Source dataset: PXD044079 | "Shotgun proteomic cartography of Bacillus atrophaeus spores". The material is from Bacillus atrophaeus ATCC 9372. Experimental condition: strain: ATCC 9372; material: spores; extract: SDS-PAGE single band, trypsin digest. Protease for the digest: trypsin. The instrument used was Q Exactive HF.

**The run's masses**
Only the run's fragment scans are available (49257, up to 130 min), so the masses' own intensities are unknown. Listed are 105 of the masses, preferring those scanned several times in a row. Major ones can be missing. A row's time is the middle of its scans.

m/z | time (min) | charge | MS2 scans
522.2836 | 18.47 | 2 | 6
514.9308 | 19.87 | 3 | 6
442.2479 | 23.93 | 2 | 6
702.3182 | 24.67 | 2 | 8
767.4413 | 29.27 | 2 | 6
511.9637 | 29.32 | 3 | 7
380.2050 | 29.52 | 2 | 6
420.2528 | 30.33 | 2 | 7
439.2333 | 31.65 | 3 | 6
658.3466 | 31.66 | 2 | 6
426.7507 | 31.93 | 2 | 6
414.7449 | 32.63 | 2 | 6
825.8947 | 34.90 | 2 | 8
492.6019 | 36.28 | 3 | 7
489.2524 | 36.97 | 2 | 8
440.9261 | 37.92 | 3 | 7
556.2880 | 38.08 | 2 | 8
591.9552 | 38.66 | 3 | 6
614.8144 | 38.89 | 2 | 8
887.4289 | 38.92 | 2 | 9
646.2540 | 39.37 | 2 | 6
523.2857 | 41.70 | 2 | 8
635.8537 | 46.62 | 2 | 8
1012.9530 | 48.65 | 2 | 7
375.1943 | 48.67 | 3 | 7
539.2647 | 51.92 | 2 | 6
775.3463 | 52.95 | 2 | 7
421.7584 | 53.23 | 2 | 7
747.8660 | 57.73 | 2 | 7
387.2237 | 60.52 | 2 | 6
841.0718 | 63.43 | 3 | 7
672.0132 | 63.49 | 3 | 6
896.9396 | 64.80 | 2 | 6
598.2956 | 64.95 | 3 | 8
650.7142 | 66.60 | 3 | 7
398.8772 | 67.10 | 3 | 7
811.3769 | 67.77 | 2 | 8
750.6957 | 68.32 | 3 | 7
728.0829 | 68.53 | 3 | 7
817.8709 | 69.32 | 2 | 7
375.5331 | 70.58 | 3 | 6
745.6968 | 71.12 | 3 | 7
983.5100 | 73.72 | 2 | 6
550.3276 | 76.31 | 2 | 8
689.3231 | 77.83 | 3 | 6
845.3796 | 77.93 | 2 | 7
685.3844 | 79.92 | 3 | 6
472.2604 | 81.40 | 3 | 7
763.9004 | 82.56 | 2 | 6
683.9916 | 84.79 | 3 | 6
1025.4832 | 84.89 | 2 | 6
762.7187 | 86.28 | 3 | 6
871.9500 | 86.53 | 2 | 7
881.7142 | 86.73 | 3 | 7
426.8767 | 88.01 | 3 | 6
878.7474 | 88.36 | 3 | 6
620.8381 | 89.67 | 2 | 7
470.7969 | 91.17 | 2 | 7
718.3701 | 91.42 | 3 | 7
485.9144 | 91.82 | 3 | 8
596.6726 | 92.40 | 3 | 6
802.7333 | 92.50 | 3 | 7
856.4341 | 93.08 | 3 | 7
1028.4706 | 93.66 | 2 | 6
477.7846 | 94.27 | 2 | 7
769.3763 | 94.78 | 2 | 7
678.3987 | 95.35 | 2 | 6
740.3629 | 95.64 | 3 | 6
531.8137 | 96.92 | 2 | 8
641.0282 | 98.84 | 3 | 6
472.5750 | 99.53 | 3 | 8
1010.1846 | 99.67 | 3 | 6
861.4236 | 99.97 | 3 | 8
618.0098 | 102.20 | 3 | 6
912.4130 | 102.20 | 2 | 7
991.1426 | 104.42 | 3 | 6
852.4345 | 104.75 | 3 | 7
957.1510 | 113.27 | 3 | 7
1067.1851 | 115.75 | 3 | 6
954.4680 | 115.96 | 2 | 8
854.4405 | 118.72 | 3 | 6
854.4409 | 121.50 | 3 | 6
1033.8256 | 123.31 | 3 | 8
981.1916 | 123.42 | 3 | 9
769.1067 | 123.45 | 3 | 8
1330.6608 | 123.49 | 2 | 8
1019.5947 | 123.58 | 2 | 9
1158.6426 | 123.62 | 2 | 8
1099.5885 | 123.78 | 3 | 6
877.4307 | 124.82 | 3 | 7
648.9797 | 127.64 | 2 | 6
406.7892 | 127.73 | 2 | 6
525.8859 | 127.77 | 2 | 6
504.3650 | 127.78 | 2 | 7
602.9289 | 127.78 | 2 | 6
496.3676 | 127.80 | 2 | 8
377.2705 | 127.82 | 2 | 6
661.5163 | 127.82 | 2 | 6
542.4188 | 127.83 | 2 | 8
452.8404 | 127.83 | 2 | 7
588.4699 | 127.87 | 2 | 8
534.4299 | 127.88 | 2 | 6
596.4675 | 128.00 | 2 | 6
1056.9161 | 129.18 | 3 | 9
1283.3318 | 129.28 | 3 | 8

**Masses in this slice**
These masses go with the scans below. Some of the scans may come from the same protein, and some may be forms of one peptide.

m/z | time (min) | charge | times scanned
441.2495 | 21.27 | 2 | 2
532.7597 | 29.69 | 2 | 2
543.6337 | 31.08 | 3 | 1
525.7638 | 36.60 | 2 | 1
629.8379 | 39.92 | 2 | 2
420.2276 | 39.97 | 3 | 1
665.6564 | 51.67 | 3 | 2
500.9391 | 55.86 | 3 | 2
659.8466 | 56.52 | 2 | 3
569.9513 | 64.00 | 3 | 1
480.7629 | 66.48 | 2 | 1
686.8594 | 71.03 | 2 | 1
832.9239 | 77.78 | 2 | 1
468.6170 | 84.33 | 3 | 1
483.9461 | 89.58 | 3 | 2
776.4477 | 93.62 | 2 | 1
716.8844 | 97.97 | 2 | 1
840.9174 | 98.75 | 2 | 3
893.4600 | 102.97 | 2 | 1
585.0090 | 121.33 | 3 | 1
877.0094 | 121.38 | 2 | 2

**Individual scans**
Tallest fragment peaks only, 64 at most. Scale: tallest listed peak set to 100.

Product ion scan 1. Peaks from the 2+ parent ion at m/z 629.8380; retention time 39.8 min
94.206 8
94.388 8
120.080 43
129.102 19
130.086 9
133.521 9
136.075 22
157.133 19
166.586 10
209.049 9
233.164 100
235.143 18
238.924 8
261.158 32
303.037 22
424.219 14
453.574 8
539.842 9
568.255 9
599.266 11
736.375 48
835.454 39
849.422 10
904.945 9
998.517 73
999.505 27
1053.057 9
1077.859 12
Matched peaks: 736.38 y7, 835.45 y8, 998.52 y9, 261.16 b2, 424.22 b3, 129.10 y1-H2O, 130.09 y1-NH3, 233.16 a2, 120.08 imm F, 136.08 imm Y
Candidate: FIYVSSETGKK (confidence 90%)
Source protein: Putative NAD(P)H nitroreductase (BATR1942_01805, A0ABN3Z857)

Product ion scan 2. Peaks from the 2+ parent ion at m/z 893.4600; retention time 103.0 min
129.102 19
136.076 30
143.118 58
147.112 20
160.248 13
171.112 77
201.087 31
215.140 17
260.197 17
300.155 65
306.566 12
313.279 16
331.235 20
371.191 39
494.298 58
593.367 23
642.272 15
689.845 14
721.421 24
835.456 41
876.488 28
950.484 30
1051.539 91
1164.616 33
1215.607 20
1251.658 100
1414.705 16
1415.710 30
Matched peaks: no ion series assigned
Candidate: unknown

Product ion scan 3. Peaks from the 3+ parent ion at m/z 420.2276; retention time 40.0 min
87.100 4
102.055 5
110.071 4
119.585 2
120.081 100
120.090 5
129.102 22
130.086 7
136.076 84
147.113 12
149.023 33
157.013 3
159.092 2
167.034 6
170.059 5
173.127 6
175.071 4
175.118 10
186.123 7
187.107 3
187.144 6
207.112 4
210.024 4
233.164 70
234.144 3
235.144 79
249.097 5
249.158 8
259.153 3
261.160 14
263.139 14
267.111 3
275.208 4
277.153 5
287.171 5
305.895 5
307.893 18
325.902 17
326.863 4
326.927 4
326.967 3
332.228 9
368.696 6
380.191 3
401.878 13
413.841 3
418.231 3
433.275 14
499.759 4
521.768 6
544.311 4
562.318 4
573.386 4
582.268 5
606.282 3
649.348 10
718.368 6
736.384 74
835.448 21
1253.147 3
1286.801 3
Same neutral mass as scan 1, at another charge and at about the same time. Recurring here: that scan's b2, y7 and y8.
Matched peaks: 147.11 y1, 275.21 y2, 332.23 y3, 433.28 y4, 562.32 y5, 649.35 y6, 736.38 y7, 368.70 y7²⁺, 835.45 y8, 418.23 y8²⁺, 499.76 y9²⁺, 261.16 b2, 129.10 y1-H2O, 130.09 y1-NH3, 544.31 y5-H2O, 718.37 y7-H2O, 233.16 a2, 175.07 internal SS, 186.12 internal GK, 187.11 internal VS, 235.14 internal YV-CO, 249.16 internal IY-CO, 263.14 internal YV, 277.15 internal IY, 287.17 internal TGK, 102.06 imm E, 120.08 imm F, 136.08 imm Y
Candidate: FIYVSSETGKK (confidence 99%)
Source protein: Putative NAD(P)H nitroreductase (BATR1942_01805, A0ABN3Z857)

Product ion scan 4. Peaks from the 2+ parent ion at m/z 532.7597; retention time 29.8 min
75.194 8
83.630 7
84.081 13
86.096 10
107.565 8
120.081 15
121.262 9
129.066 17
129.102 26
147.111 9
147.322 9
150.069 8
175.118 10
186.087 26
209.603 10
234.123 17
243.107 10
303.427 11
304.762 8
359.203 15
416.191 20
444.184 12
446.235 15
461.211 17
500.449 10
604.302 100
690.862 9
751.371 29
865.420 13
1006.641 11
Matched peaks: 175.12 y1, 359.20 y3, 446.24 y4, 604.30 y6, 751.37 y7, 865.42 y8, 129.07 b2, 461.21 b5, 444.18 b5-NH3, 186.09 internal AN, 243.11 internal GAN, 120.08 imm F
Candidate: AGANFASSPSR (confidence 99%)
Source protein: Sporulation-specific protease (BATR1942_18825, A0ABM5M3F6)

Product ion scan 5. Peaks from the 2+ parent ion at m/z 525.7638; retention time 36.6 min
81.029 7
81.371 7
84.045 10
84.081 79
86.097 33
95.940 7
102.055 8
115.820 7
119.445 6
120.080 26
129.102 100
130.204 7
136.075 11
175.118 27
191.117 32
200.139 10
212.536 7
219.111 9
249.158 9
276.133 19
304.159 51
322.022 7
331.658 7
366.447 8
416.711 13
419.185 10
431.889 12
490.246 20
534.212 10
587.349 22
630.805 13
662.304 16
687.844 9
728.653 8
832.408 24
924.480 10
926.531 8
Matched peaks: 175.12 y1, 304.16 y2, 419.19 y3, 534.21 y4, 662.30 y5, 331.66 y5²⁺, 832.41 y7, 416.71 y7²⁺, 490.25 y8²⁺, 219.11 b2, 276.13 b3, 191.12 a2, 84.05 imm E-H2O, 84.08 imm K-NH3, 86.10 imm L/I, 102.06 imm E, 120.08 imm F
Candidate: AFGLKDDER (confidence 99%)
Source protein: Putative NAD(P)H nitroreductase (BATR1942_01805, A0ABN3Z857)

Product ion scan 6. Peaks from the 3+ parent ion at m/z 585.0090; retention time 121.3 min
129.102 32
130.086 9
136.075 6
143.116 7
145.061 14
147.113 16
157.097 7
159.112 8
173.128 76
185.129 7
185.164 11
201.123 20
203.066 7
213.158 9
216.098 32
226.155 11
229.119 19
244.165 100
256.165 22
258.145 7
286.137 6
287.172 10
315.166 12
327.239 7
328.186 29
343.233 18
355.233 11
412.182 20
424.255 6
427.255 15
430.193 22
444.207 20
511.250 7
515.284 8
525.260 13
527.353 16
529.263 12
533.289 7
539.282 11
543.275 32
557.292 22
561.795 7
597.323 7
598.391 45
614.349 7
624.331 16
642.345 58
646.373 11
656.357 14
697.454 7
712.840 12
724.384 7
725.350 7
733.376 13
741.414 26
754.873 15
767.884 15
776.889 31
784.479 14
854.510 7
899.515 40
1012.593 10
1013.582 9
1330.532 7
Matched peaks: 147.11 y1, 244.17 y2, 343.23 y3, 527.35 y5, 598.39 y6, 697.45 y7, 899.52 y9, 1012.59 y10, 145.06 b2, 216.10 b3, 315.17 b4, 430.19 b5, 543.28 b6, 642.35 b7, 741.41 b8, 129.10 y1-H2O, 130.09 y1-NH3, 226.16 y2-H2O, 412.18 b5-H2O, 525.26 b6-H2O, 624.33 b7-H2O, 287.17 a4, 515.28 a6, 614.35 a7, 185.13 internal AL, 185.16 internal IV-CO, 201.12 internal DI-CO, 203.07 internal DS, 213.16 internal IV, 229.12 internal DI, 256.17 internal AAL, 258.15 internal SVA, 286.14 internal AVD, 328.19 internal VDI, 355.23 internal VAAL, 427.26 internal VDIV
Candidate: SGAVDIVVIDSVAALVPK (confidence 99%)
Source protein: Protein RecA (recA, A0ABM5LWG4)

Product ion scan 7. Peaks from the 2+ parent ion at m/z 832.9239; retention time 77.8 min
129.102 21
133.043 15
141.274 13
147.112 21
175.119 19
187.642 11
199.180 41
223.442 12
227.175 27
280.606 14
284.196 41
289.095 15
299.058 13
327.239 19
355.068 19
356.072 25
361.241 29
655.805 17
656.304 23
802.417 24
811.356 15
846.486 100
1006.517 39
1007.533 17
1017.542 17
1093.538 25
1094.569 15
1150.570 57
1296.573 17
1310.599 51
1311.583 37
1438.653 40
Matched peaks: 147.11 y1, 361.24 y3, 846.49 y8, 1006.52 y9, 1093.54 y10, 1150.57 y11, 1310.60 y12, 655.81 y12²⁺, 1438.65 y14, 227.18 b2, 284.20 b3, 129.10 y1-H2O, 199.18 a2, 289.10 internal GAC(cam), 133.04 imm C(cam), 656.30 y12²⁺ 13C
Candidate: LLGAC(cam)GSC(cam)PSSTITLK (confidence 99%)
Source protein: Iron-sulfur scaffold protein (BATR1942_13935, A0ABN3ZCD5)

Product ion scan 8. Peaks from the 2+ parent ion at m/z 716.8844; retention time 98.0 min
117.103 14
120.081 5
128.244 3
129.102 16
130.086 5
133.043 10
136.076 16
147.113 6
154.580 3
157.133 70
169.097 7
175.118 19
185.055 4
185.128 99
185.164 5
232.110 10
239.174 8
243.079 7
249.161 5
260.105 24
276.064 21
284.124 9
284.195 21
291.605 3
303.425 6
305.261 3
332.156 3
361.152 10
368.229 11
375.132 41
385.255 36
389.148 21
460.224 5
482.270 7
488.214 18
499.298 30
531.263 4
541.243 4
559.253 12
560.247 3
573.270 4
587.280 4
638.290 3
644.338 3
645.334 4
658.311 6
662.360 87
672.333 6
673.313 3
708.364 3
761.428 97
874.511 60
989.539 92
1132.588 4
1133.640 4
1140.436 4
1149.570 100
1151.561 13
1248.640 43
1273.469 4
Matched peaks: 175.12 y1, 385.26 y3, 499.30 y4, 662.36 y5, 761.43 y6, 874.51 y7, 989.54 y8, 1149.57 y9, 1248.64 y10, 185.13 b2, 284.20 b3, 559.25 b5, 672.33 b6, 368.23 y3-NH3, 482.27 y4-NH3, 645.33 y5-NH3, 541.24 b5-H2O, 157.13 a2, 644.34 a6, 708.36 prec-NH3²⁺, 232.11 internal VC(cam)-CO, 260.11 internal VC(cam), 276.06 internal C(cam)D, 375.13 internal VC(cam)D, 389.15 internal C(cam)DI, 488.21 internal IVC(cam)D, 133.04 imm C(cam), 136.08 imm Y
Candidate: AIVC(cam)DIVYNPIR (confidence 99%)
Source protein: Shikimate dehydrogenase (NADP(+)) (aroE, A0ABM5LZ85)

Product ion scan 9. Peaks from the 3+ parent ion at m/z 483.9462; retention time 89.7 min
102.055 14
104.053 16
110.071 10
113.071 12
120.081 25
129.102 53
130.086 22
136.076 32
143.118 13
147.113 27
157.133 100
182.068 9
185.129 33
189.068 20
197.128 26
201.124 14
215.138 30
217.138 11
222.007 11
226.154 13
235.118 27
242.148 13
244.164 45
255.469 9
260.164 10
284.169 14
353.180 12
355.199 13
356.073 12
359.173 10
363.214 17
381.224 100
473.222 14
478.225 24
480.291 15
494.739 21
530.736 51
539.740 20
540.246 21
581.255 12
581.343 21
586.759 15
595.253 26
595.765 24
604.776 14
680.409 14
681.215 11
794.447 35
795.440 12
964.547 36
Matched peaks: 147.11 y1, 284.17 y2, 381.22 y3, 480.29 y4, 581.34 y5, 680.41 y6, 794.45 y7, 964.55 y9, 185.13 b2, 242.15 b3, 129.10 y1-H2O, 130.09 y1-NH3, 363.21 y3-H2O, 157.13 a2, 359.17 internal GMIG, 104.05 imm M, 110.07 imm H
Candidate: ALGMIGINVTVPHK (confidence 99%)
Source protein: Shikimate dehydrogenase (NADP(+)) (aroE, A0ABM5LZ85)

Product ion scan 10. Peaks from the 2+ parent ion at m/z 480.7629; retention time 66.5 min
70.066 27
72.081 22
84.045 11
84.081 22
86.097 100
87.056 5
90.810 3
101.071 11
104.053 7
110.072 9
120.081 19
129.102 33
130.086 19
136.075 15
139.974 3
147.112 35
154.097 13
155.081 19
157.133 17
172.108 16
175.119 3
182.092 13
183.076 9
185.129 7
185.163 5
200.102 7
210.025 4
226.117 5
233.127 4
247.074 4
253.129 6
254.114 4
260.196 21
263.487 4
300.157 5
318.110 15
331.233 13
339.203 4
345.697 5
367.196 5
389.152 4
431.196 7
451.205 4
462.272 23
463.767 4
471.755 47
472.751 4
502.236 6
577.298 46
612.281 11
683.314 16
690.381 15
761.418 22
Matched peaks: 147.11 y1, 260.20 y2, 331.23 y3, 462.27 y4, 577.30 y5, 690.38 y6, 345.70 y6²⁺, 761.42 y7, 200.10 b2, 129.10 y1-H2O, 130.09 y1-NH3, 182.09 b2-H2O, 183.08 b2-NH3, 253.13 b3-H2O, 254.11 b3-NH3, 367.20 b4-NH3, 612.28 b6-H2O, 683.31 b7-H2O, 101.07 a1, 172.11 a2, 471.76 prec-H2O²⁺, 157.13 internal AL-CO, 185.13 internal AL, 247.07 internal DM, 300.16 internal ALD, 318.11 internal DMA, 431.20 internal ALDM, 84.05 imm Q-NH3, 84.08 imm K-NH3, 86.10 imm L/I, 104.05 imm M
Candidate: QAALDMALK (confidence 99%)
Source protein: Protein RecA (recA, A0ABM5LWG4)

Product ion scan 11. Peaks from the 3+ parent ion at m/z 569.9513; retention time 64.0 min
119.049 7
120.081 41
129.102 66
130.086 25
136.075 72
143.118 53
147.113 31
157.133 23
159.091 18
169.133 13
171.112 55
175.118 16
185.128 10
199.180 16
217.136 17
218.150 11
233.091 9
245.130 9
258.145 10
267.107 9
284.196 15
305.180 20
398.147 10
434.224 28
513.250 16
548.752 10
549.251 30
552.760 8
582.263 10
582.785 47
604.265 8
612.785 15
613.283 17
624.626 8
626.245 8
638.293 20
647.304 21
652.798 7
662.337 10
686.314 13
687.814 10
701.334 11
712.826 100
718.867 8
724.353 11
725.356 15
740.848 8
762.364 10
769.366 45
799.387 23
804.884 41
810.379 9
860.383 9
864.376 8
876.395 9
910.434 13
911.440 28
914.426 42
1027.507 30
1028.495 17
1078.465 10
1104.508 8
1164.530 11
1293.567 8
Matched peaks: 147.11 y1, 218.15 y2, 305.18 y3, 434.22 y4, 549.25 y5, 662.34 y6, 799.39 y7, 914.43 y8, 1027.51 y9, 582.79 y10²⁺, 647.30 y11²⁺, 712.83 y12²⁺, 769.37 y13²⁺, 513.25 y13³⁺, 804.88 y14²⁺, 171.11 b2, 284.20 b3, 129.10 y1-H2O, 130.09 y1-NH3, 638.29 y11-H2O²⁺, 1028.50 b9-H2O, 143.12 a2, 157.13 internal AI-CO, 185.13 internal AI, 217.14 internal IM-CO, 245.13 internal IM, 267.11 internal EH, 398.15 internal MEH
Candidate: VAIMEHLDHIDESAK (confidence 99%)
Source protein: Shikimate dehydrogenase (NADP(+)) (aroE, A0ABM5LZ85)

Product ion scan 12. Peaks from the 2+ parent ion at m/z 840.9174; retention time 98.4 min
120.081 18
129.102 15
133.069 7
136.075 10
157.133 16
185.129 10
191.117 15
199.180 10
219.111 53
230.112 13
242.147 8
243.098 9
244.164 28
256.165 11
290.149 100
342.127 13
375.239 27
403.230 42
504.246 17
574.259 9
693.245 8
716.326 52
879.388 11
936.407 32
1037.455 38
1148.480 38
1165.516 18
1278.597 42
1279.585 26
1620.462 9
Matched peaks: 244.16 y2, 504.25 y4, 716.33 y6, 879.39 y7, 936.41 y8, 1037.46 y9, 1165.52 y10, 1278.60 y11, 219.11 b2, 290.15 b3, 403.23 b4, 129.10 y1-H2O, 1148.48 y10-NH3, 574.26 y10-H2O²⁺, 191.12 a2, 375.24 a4, 157.13 internal AI-CO, 185.13 internal AI, 230.11 internal QT, 242.15 internal IQ, 256.17 internal AAI, 342.13 internal PDE, 120.08 imm F, 136.08 imm Y
Candidate: FAAIIQTGYPDEMPK (confidence 99%)
Source protein: Putative NAD(P)H nitroreductase (BATR1942_01805, A0ABN3Z857)

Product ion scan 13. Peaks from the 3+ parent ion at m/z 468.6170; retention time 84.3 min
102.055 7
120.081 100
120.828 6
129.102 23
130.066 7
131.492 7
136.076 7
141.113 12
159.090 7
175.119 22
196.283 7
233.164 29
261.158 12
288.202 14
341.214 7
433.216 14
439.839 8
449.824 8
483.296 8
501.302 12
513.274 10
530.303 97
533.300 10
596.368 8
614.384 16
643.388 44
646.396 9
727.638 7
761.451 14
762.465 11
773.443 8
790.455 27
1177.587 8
Matched peaks: 175.12 y1, 288.20 y2, 530.30 y4, 643.39 y5, 790.46 y6, 501.30 b5, 614.38 b6, 761.45 b7, 513.27 y4-NH3, 483.30 b5-H2O, 596.37 b6-H2O, 233.16 internal IF-CO, 261.16 internal IF, 120.08 imm F
Candidate: SKTIAIFINQIR (confidence 98%)
Source protein: Protein RecA (recA, A0ABM5LWG4)

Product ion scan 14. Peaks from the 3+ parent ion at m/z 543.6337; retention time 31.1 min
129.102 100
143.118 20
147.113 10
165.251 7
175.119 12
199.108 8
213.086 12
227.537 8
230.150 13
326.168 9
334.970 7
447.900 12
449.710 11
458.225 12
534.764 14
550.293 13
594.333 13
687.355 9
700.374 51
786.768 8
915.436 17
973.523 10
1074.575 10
Matched peaks: 147.11 y1, 973.52 y8, 1074.58 y9, 594.33 y10²⁺, 700.37 y12²⁺, 230.15 b2, 129.10 y1-H2O, 326.17 internal PDL
Candidate: TKPDLTEEKVQNVK (confidence 90%)
Source protein: Putative NAD(P)H nitroreductase (BATR1942_01805, A0ABN3Z857)

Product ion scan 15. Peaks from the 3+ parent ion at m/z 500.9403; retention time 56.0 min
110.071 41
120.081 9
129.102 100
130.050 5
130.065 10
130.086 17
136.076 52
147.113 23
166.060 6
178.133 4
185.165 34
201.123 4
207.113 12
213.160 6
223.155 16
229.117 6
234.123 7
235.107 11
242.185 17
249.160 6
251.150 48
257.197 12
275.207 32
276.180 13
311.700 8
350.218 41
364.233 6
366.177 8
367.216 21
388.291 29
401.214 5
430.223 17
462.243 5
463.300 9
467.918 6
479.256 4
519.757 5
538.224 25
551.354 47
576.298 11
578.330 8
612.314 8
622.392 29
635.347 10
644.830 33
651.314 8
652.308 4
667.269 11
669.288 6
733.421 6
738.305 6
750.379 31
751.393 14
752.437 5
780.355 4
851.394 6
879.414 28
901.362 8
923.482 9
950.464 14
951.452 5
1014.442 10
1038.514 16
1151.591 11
Matched peaks: 147.11 y1, 275.21 y2, 388.29 y3, 551.35 y4, 276.18 y4²⁺, 622.39 y5, 311.70 y5²⁺, 923.48 y8, 462.24 y8²⁺, 1038.51 y9, 519.76 y9²⁺, 1151.59 y10, 576.30 y10²⁺, 644.83 y11²⁺, 430.22 y11³⁺, 467.92 y12³⁺, 213.16 b2, 350.22 b3, 463.30 b4, 578.33 b5, 635.35 b6, 750.38 b7, 879.41 b8, 950.46 b9, 129.10 y1-H2O, 130.09 y1-NH3, 257.20 y2-H2O, 733.42 y6-H2O, 367.22 y6-H2O²⁺, 185.17 a2, 201.12 internal LD-CO, 207.11 internal AY-CO, 223.16 internal LH-CO, 229.12 internal LD, 235.11 internal AY, 242.19 internal LK, 251.15 internal LH, 364.23 internal LHL, 366.18 internal HLD, 110.07 imm H, 136.08 imm Y
Candidate: VLHLDGDEAYLKK (confidence 99%)
Source protein: Sporulation-specific protease (BATR1942_18825, A0ABM5M3F6)

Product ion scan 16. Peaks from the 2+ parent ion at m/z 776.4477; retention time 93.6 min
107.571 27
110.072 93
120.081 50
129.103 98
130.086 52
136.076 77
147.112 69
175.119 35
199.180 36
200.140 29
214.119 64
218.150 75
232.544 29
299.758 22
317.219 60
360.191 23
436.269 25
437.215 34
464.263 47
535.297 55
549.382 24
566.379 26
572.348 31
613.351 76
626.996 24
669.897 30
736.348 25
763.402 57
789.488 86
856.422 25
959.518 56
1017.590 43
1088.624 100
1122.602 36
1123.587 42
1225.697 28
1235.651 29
Matched peaks: 147.11 y1, 218.15 y2, 317.22 y3, 789.49 y7, 1017.59 y9, 1088.62 y10, 1225.70 y11, 613.35 y11²⁺, 669.90 y12²⁺, 214.12 b2, 464.26 b4, 535.30 b5, 763.40 b7, 959.52 b9, 1122.60 b10, 129.10 y1-H2O, 130.09 y1-NH3, 200.14 y2-H2O, 436.27 a4, 360.19 internal PVY, 437.22 internal HALD, 572.35 internal PVYIV, 110.07 imm H, 136.08 imm Y
Candidate: VNIHALDPVYIVAK (confidence 99%)
Source protein: Sporulation-specific protease (BATR1942_18825, A0ABM5M3F6)

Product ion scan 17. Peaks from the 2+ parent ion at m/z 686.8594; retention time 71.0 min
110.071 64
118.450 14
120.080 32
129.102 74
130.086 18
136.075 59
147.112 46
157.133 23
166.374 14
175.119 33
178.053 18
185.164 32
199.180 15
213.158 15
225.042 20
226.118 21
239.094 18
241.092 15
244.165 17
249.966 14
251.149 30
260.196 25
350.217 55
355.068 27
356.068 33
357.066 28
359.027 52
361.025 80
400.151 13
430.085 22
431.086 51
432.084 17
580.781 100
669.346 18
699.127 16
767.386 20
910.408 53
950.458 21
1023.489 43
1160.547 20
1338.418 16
Relative to scan 15, the neutral mass is about 128.09 Da lighter. Recurring here: that scan's b2, b3, b9 and y1. Shifted by that mass, divided by the ion's charge: scan 15's y3 to 260.20 (y2 here), y9 to 910.41 (y8 here), y10 to 1023.49 (y9 here), y11²⁺ to 580.78 (y10²⁺ here).
Matched peaks: 147.11 y1, 260.20 y2, 910.41 y8, 1023.49 y9, 1160.55 y10, 580.78 y10²⁺, 213.16 b2, 350.22 b3, 950.46 b9, 129.10 y1-H2O, 130.09 y1-NH3, 185.16 a2, 251.15 internal LH, 110.07 imm H, 136.08 imm Y
Candidate: VLHLDGDEAYLK (confidence 99%)
Source protein: Sporulation-specific protease (BATR1942_18825, A0ABM5M3F6)

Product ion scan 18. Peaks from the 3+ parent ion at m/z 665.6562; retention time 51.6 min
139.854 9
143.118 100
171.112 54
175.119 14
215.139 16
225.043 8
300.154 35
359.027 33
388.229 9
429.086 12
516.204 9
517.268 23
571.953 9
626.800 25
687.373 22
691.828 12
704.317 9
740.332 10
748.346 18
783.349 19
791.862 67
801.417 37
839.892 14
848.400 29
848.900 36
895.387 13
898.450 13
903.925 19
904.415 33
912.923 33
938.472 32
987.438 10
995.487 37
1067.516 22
Matched peaks: 175.12 y1, 388.23 y3, 517.27 y4, 687.37 y6, 801.42 y7, 938.47 y8, 1067.52 y9, 626.80 y11²⁺, 748.35 y13²⁺, 791.86 y14²⁺, 848.40 y15²⁺, 912.92 y16²⁺, 171.11 b2, 300.15 b3, 783.35 y14-NH3²⁺, 839.89 y15-NH3²⁺, 903.93 y16-H2O²⁺, 904.42 y16-NH3²⁺, 143.12 a2, 848.90 y15²⁺ 13C
Candidate: AVELSNENAEHNGIENVR (confidence 99%)
Source protein: Ribosomal RNA methyltransferase (BATR1942_19140, A0ABM5M3L5)

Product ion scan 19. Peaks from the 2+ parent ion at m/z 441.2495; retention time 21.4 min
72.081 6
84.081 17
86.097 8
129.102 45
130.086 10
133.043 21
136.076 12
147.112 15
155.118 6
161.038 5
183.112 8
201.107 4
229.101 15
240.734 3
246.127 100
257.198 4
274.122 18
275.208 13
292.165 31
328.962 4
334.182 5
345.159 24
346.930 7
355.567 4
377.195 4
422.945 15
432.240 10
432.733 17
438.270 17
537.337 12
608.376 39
Matched peaks: 147.11 y1, 275.21 y2, 438.27 y3, 537.34 y4, 608.38 y5, 274.12 b2, 345.16 b3, 129.10 y1-H2O, 130.09 y1-NH3, 257.20 y2-H2O, 133.04 a1, 246.13 a2, 432.24 prec-H2O²⁺, 432.73 prec-NH3²⁺, 292.17 internal YK, 72.08 imm V, 84.08 imm K-NH3, 86.10 imm L/I, 136.08 imm Y
Candidate: C(cam)LAVYKK (confidence 99%)
Source protein: Sporulation-specific protease (BATR1942_18825, A0ABM5M3F6)

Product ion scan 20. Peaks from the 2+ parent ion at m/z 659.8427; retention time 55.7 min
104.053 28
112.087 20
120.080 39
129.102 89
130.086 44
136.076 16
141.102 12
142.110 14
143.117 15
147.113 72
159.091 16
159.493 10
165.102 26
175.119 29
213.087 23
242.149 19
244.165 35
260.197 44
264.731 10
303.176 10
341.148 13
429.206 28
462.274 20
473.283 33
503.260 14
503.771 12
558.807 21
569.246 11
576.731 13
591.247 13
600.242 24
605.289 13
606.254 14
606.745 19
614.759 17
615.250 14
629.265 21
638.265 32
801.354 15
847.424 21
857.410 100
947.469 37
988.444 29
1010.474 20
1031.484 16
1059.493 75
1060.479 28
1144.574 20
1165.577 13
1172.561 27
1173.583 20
Compared with scan 10, this peptide measures about 358.16 Da heavier. Shared peaks include that scan's y1, y2 and y4.
Matched peaks: 147.11 y1, 260.20 y2, 462.27 y4, 558.81 y10²⁺, 857.41 b8, 429.21 b8²⁺, 988.44 b9, 1059.49 b10, 1172.56 b11, 129.10 y1-H2O, 130.09 y1-NH3, 1144.57 a11, 104.05 imm M, 112.09 imm R-NH3
Candidate: SDRQAALDMALK (confidence 90%)
Source protein: Protein RecA (recA, A0ABM5LWG4)

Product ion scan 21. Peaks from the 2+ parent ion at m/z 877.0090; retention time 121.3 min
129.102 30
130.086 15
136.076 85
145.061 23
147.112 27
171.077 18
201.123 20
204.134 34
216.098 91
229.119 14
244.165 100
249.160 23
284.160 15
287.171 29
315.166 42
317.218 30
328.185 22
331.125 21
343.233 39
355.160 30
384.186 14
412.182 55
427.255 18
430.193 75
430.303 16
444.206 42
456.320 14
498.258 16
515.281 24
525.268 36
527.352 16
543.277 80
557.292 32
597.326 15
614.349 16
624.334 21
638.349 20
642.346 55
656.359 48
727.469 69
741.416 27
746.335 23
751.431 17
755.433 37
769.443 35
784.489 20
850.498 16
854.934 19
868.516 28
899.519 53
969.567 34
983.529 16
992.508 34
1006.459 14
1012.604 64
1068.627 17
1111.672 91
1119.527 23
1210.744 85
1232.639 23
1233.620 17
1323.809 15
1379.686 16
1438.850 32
Same neutral mass as scan 6, in a different charge state and at about the same time. Recurring here: scan 6's b7, b8, y1, y2, y3, y5, y9 and y10.
Matched peaks: 147.11 y1, 244.17 y2, 343.23 y3, 456.32 y4, 527.35 y5, 784.49 y8, 899.52 y9, 1012.60 y10, 1111.67 y11, 1210.74 y12, 1438.85 y14, 145.06 b2, 216.10 b3, 315.17 b4, 430.19 b5, 543.28 b6, 642.35 b7, 741.42 b8, 129.10 y1-H2O, 130.09 y1-NH3, 412.18 b5-H2O, 525.27 b6-H2O, 624.33 b7-H2O, 287.17 a4, 515.28 a6, 614.35 a7, 201.12 internal DI-CO, 229.12 internal DI, 328.19 internal VDI, 427.26 internal VDIV
Candidate: SGAVDIVVIDSVAALVPK (confidence 99%)
Source protein: Protein RecA (recA, A0ABM5LWG4)

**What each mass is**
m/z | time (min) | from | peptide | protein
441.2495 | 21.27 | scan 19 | C(cam)LAVYKK | Sporulation-specific protease (A0ABM5M3F6)
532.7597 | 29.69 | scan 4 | AGANFASSPSR | Sporulation-specific protease (A0ABM5M3F6)
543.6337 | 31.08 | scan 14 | TKPDLTEEKVQNVK | Putative NAD(P)H nitroreductase (A0ABN3Z857)
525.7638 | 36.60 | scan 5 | AFGLKDDER | Putative NAD(P)H nitroreductase (A0ABN3Z857)
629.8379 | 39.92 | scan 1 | FIYVSSETGKK | Putative NAD(P)H nitroreductase (A0ABN3Z857)
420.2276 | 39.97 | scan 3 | FIYVSSETGKK | Putative NAD(P)H nitroreductase (A0ABN3Z857)
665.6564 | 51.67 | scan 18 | AVELSNENAEHNGIENVR | Ribosomal RNA methyltransferase (A0ABM5M3L5)
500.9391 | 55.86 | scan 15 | VLHLDGDEAYLKK | Sporulation-specific protease (A0ABM5M3F6)
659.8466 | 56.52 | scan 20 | SDRQAALDMALK | recA
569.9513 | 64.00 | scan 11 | VAIMEHLDHIDESAK | aroE
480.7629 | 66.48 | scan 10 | QAALDMALK | recA
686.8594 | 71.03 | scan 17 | VLHLDGDEAYLK | Sporulation-specific protease (A0ABM5M3F6)
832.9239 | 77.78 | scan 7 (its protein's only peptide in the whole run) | LLGAC(cam)GSC(cam)PSSTITLK | Iron-sulfur scaffold protein (A0ABN3ZCD5) (rests on one peptide)
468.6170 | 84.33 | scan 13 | SKTIAIFINQIR | recA
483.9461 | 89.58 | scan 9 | ALGMIGINVTVPHK | aroE
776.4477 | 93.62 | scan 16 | VNIHALDPVYIVAK | Sporulation-specific protease (A0ABM5M3F6)
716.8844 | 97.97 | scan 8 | AIVC(cam)DIVYNPIR | aroE
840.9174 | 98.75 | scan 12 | FAAIIQTGYPDEMPK | Putative NAD(P)H nitroreductase (A0ABN3Z857)
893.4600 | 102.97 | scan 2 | unassigned | -
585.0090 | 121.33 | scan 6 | SGAVDIVVIDSVAALVPK | recA
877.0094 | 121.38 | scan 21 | SGAVDIVVIDSVAALVPK | recA

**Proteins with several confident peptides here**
- Scans 1, 3, 5, 12 and 14: 4 peptides of Putative NAD(P)H nitroreductase (BATR1942_01805, A0ABN3Z857). These scans cover residues 57-67, 80-93 and 157-180 of its 194 residues.
- Scans 4, 15, 16, 17 and 19: 5 peptides of Sporulation-specific protease (BATR1942_18825, A0ABM5M3F6). These scans cover residues 111-130 and 222-246 of its 291 residues.
- Scans 6, 10, 13, 20 and 21: 4 peptides of Protein RecA (recA, A0ABM5LWG4). These scans cover residues 2-13, 133-150 and 183-194 of its 347 residues.
- Scans 8, 9 and 11: 3 peptides of Shikimate dehydrogenase (NADP(+)) (aroE, A0ABM5LZ85). These scans cover residues 53-81 and 214-225 of its 280 residues.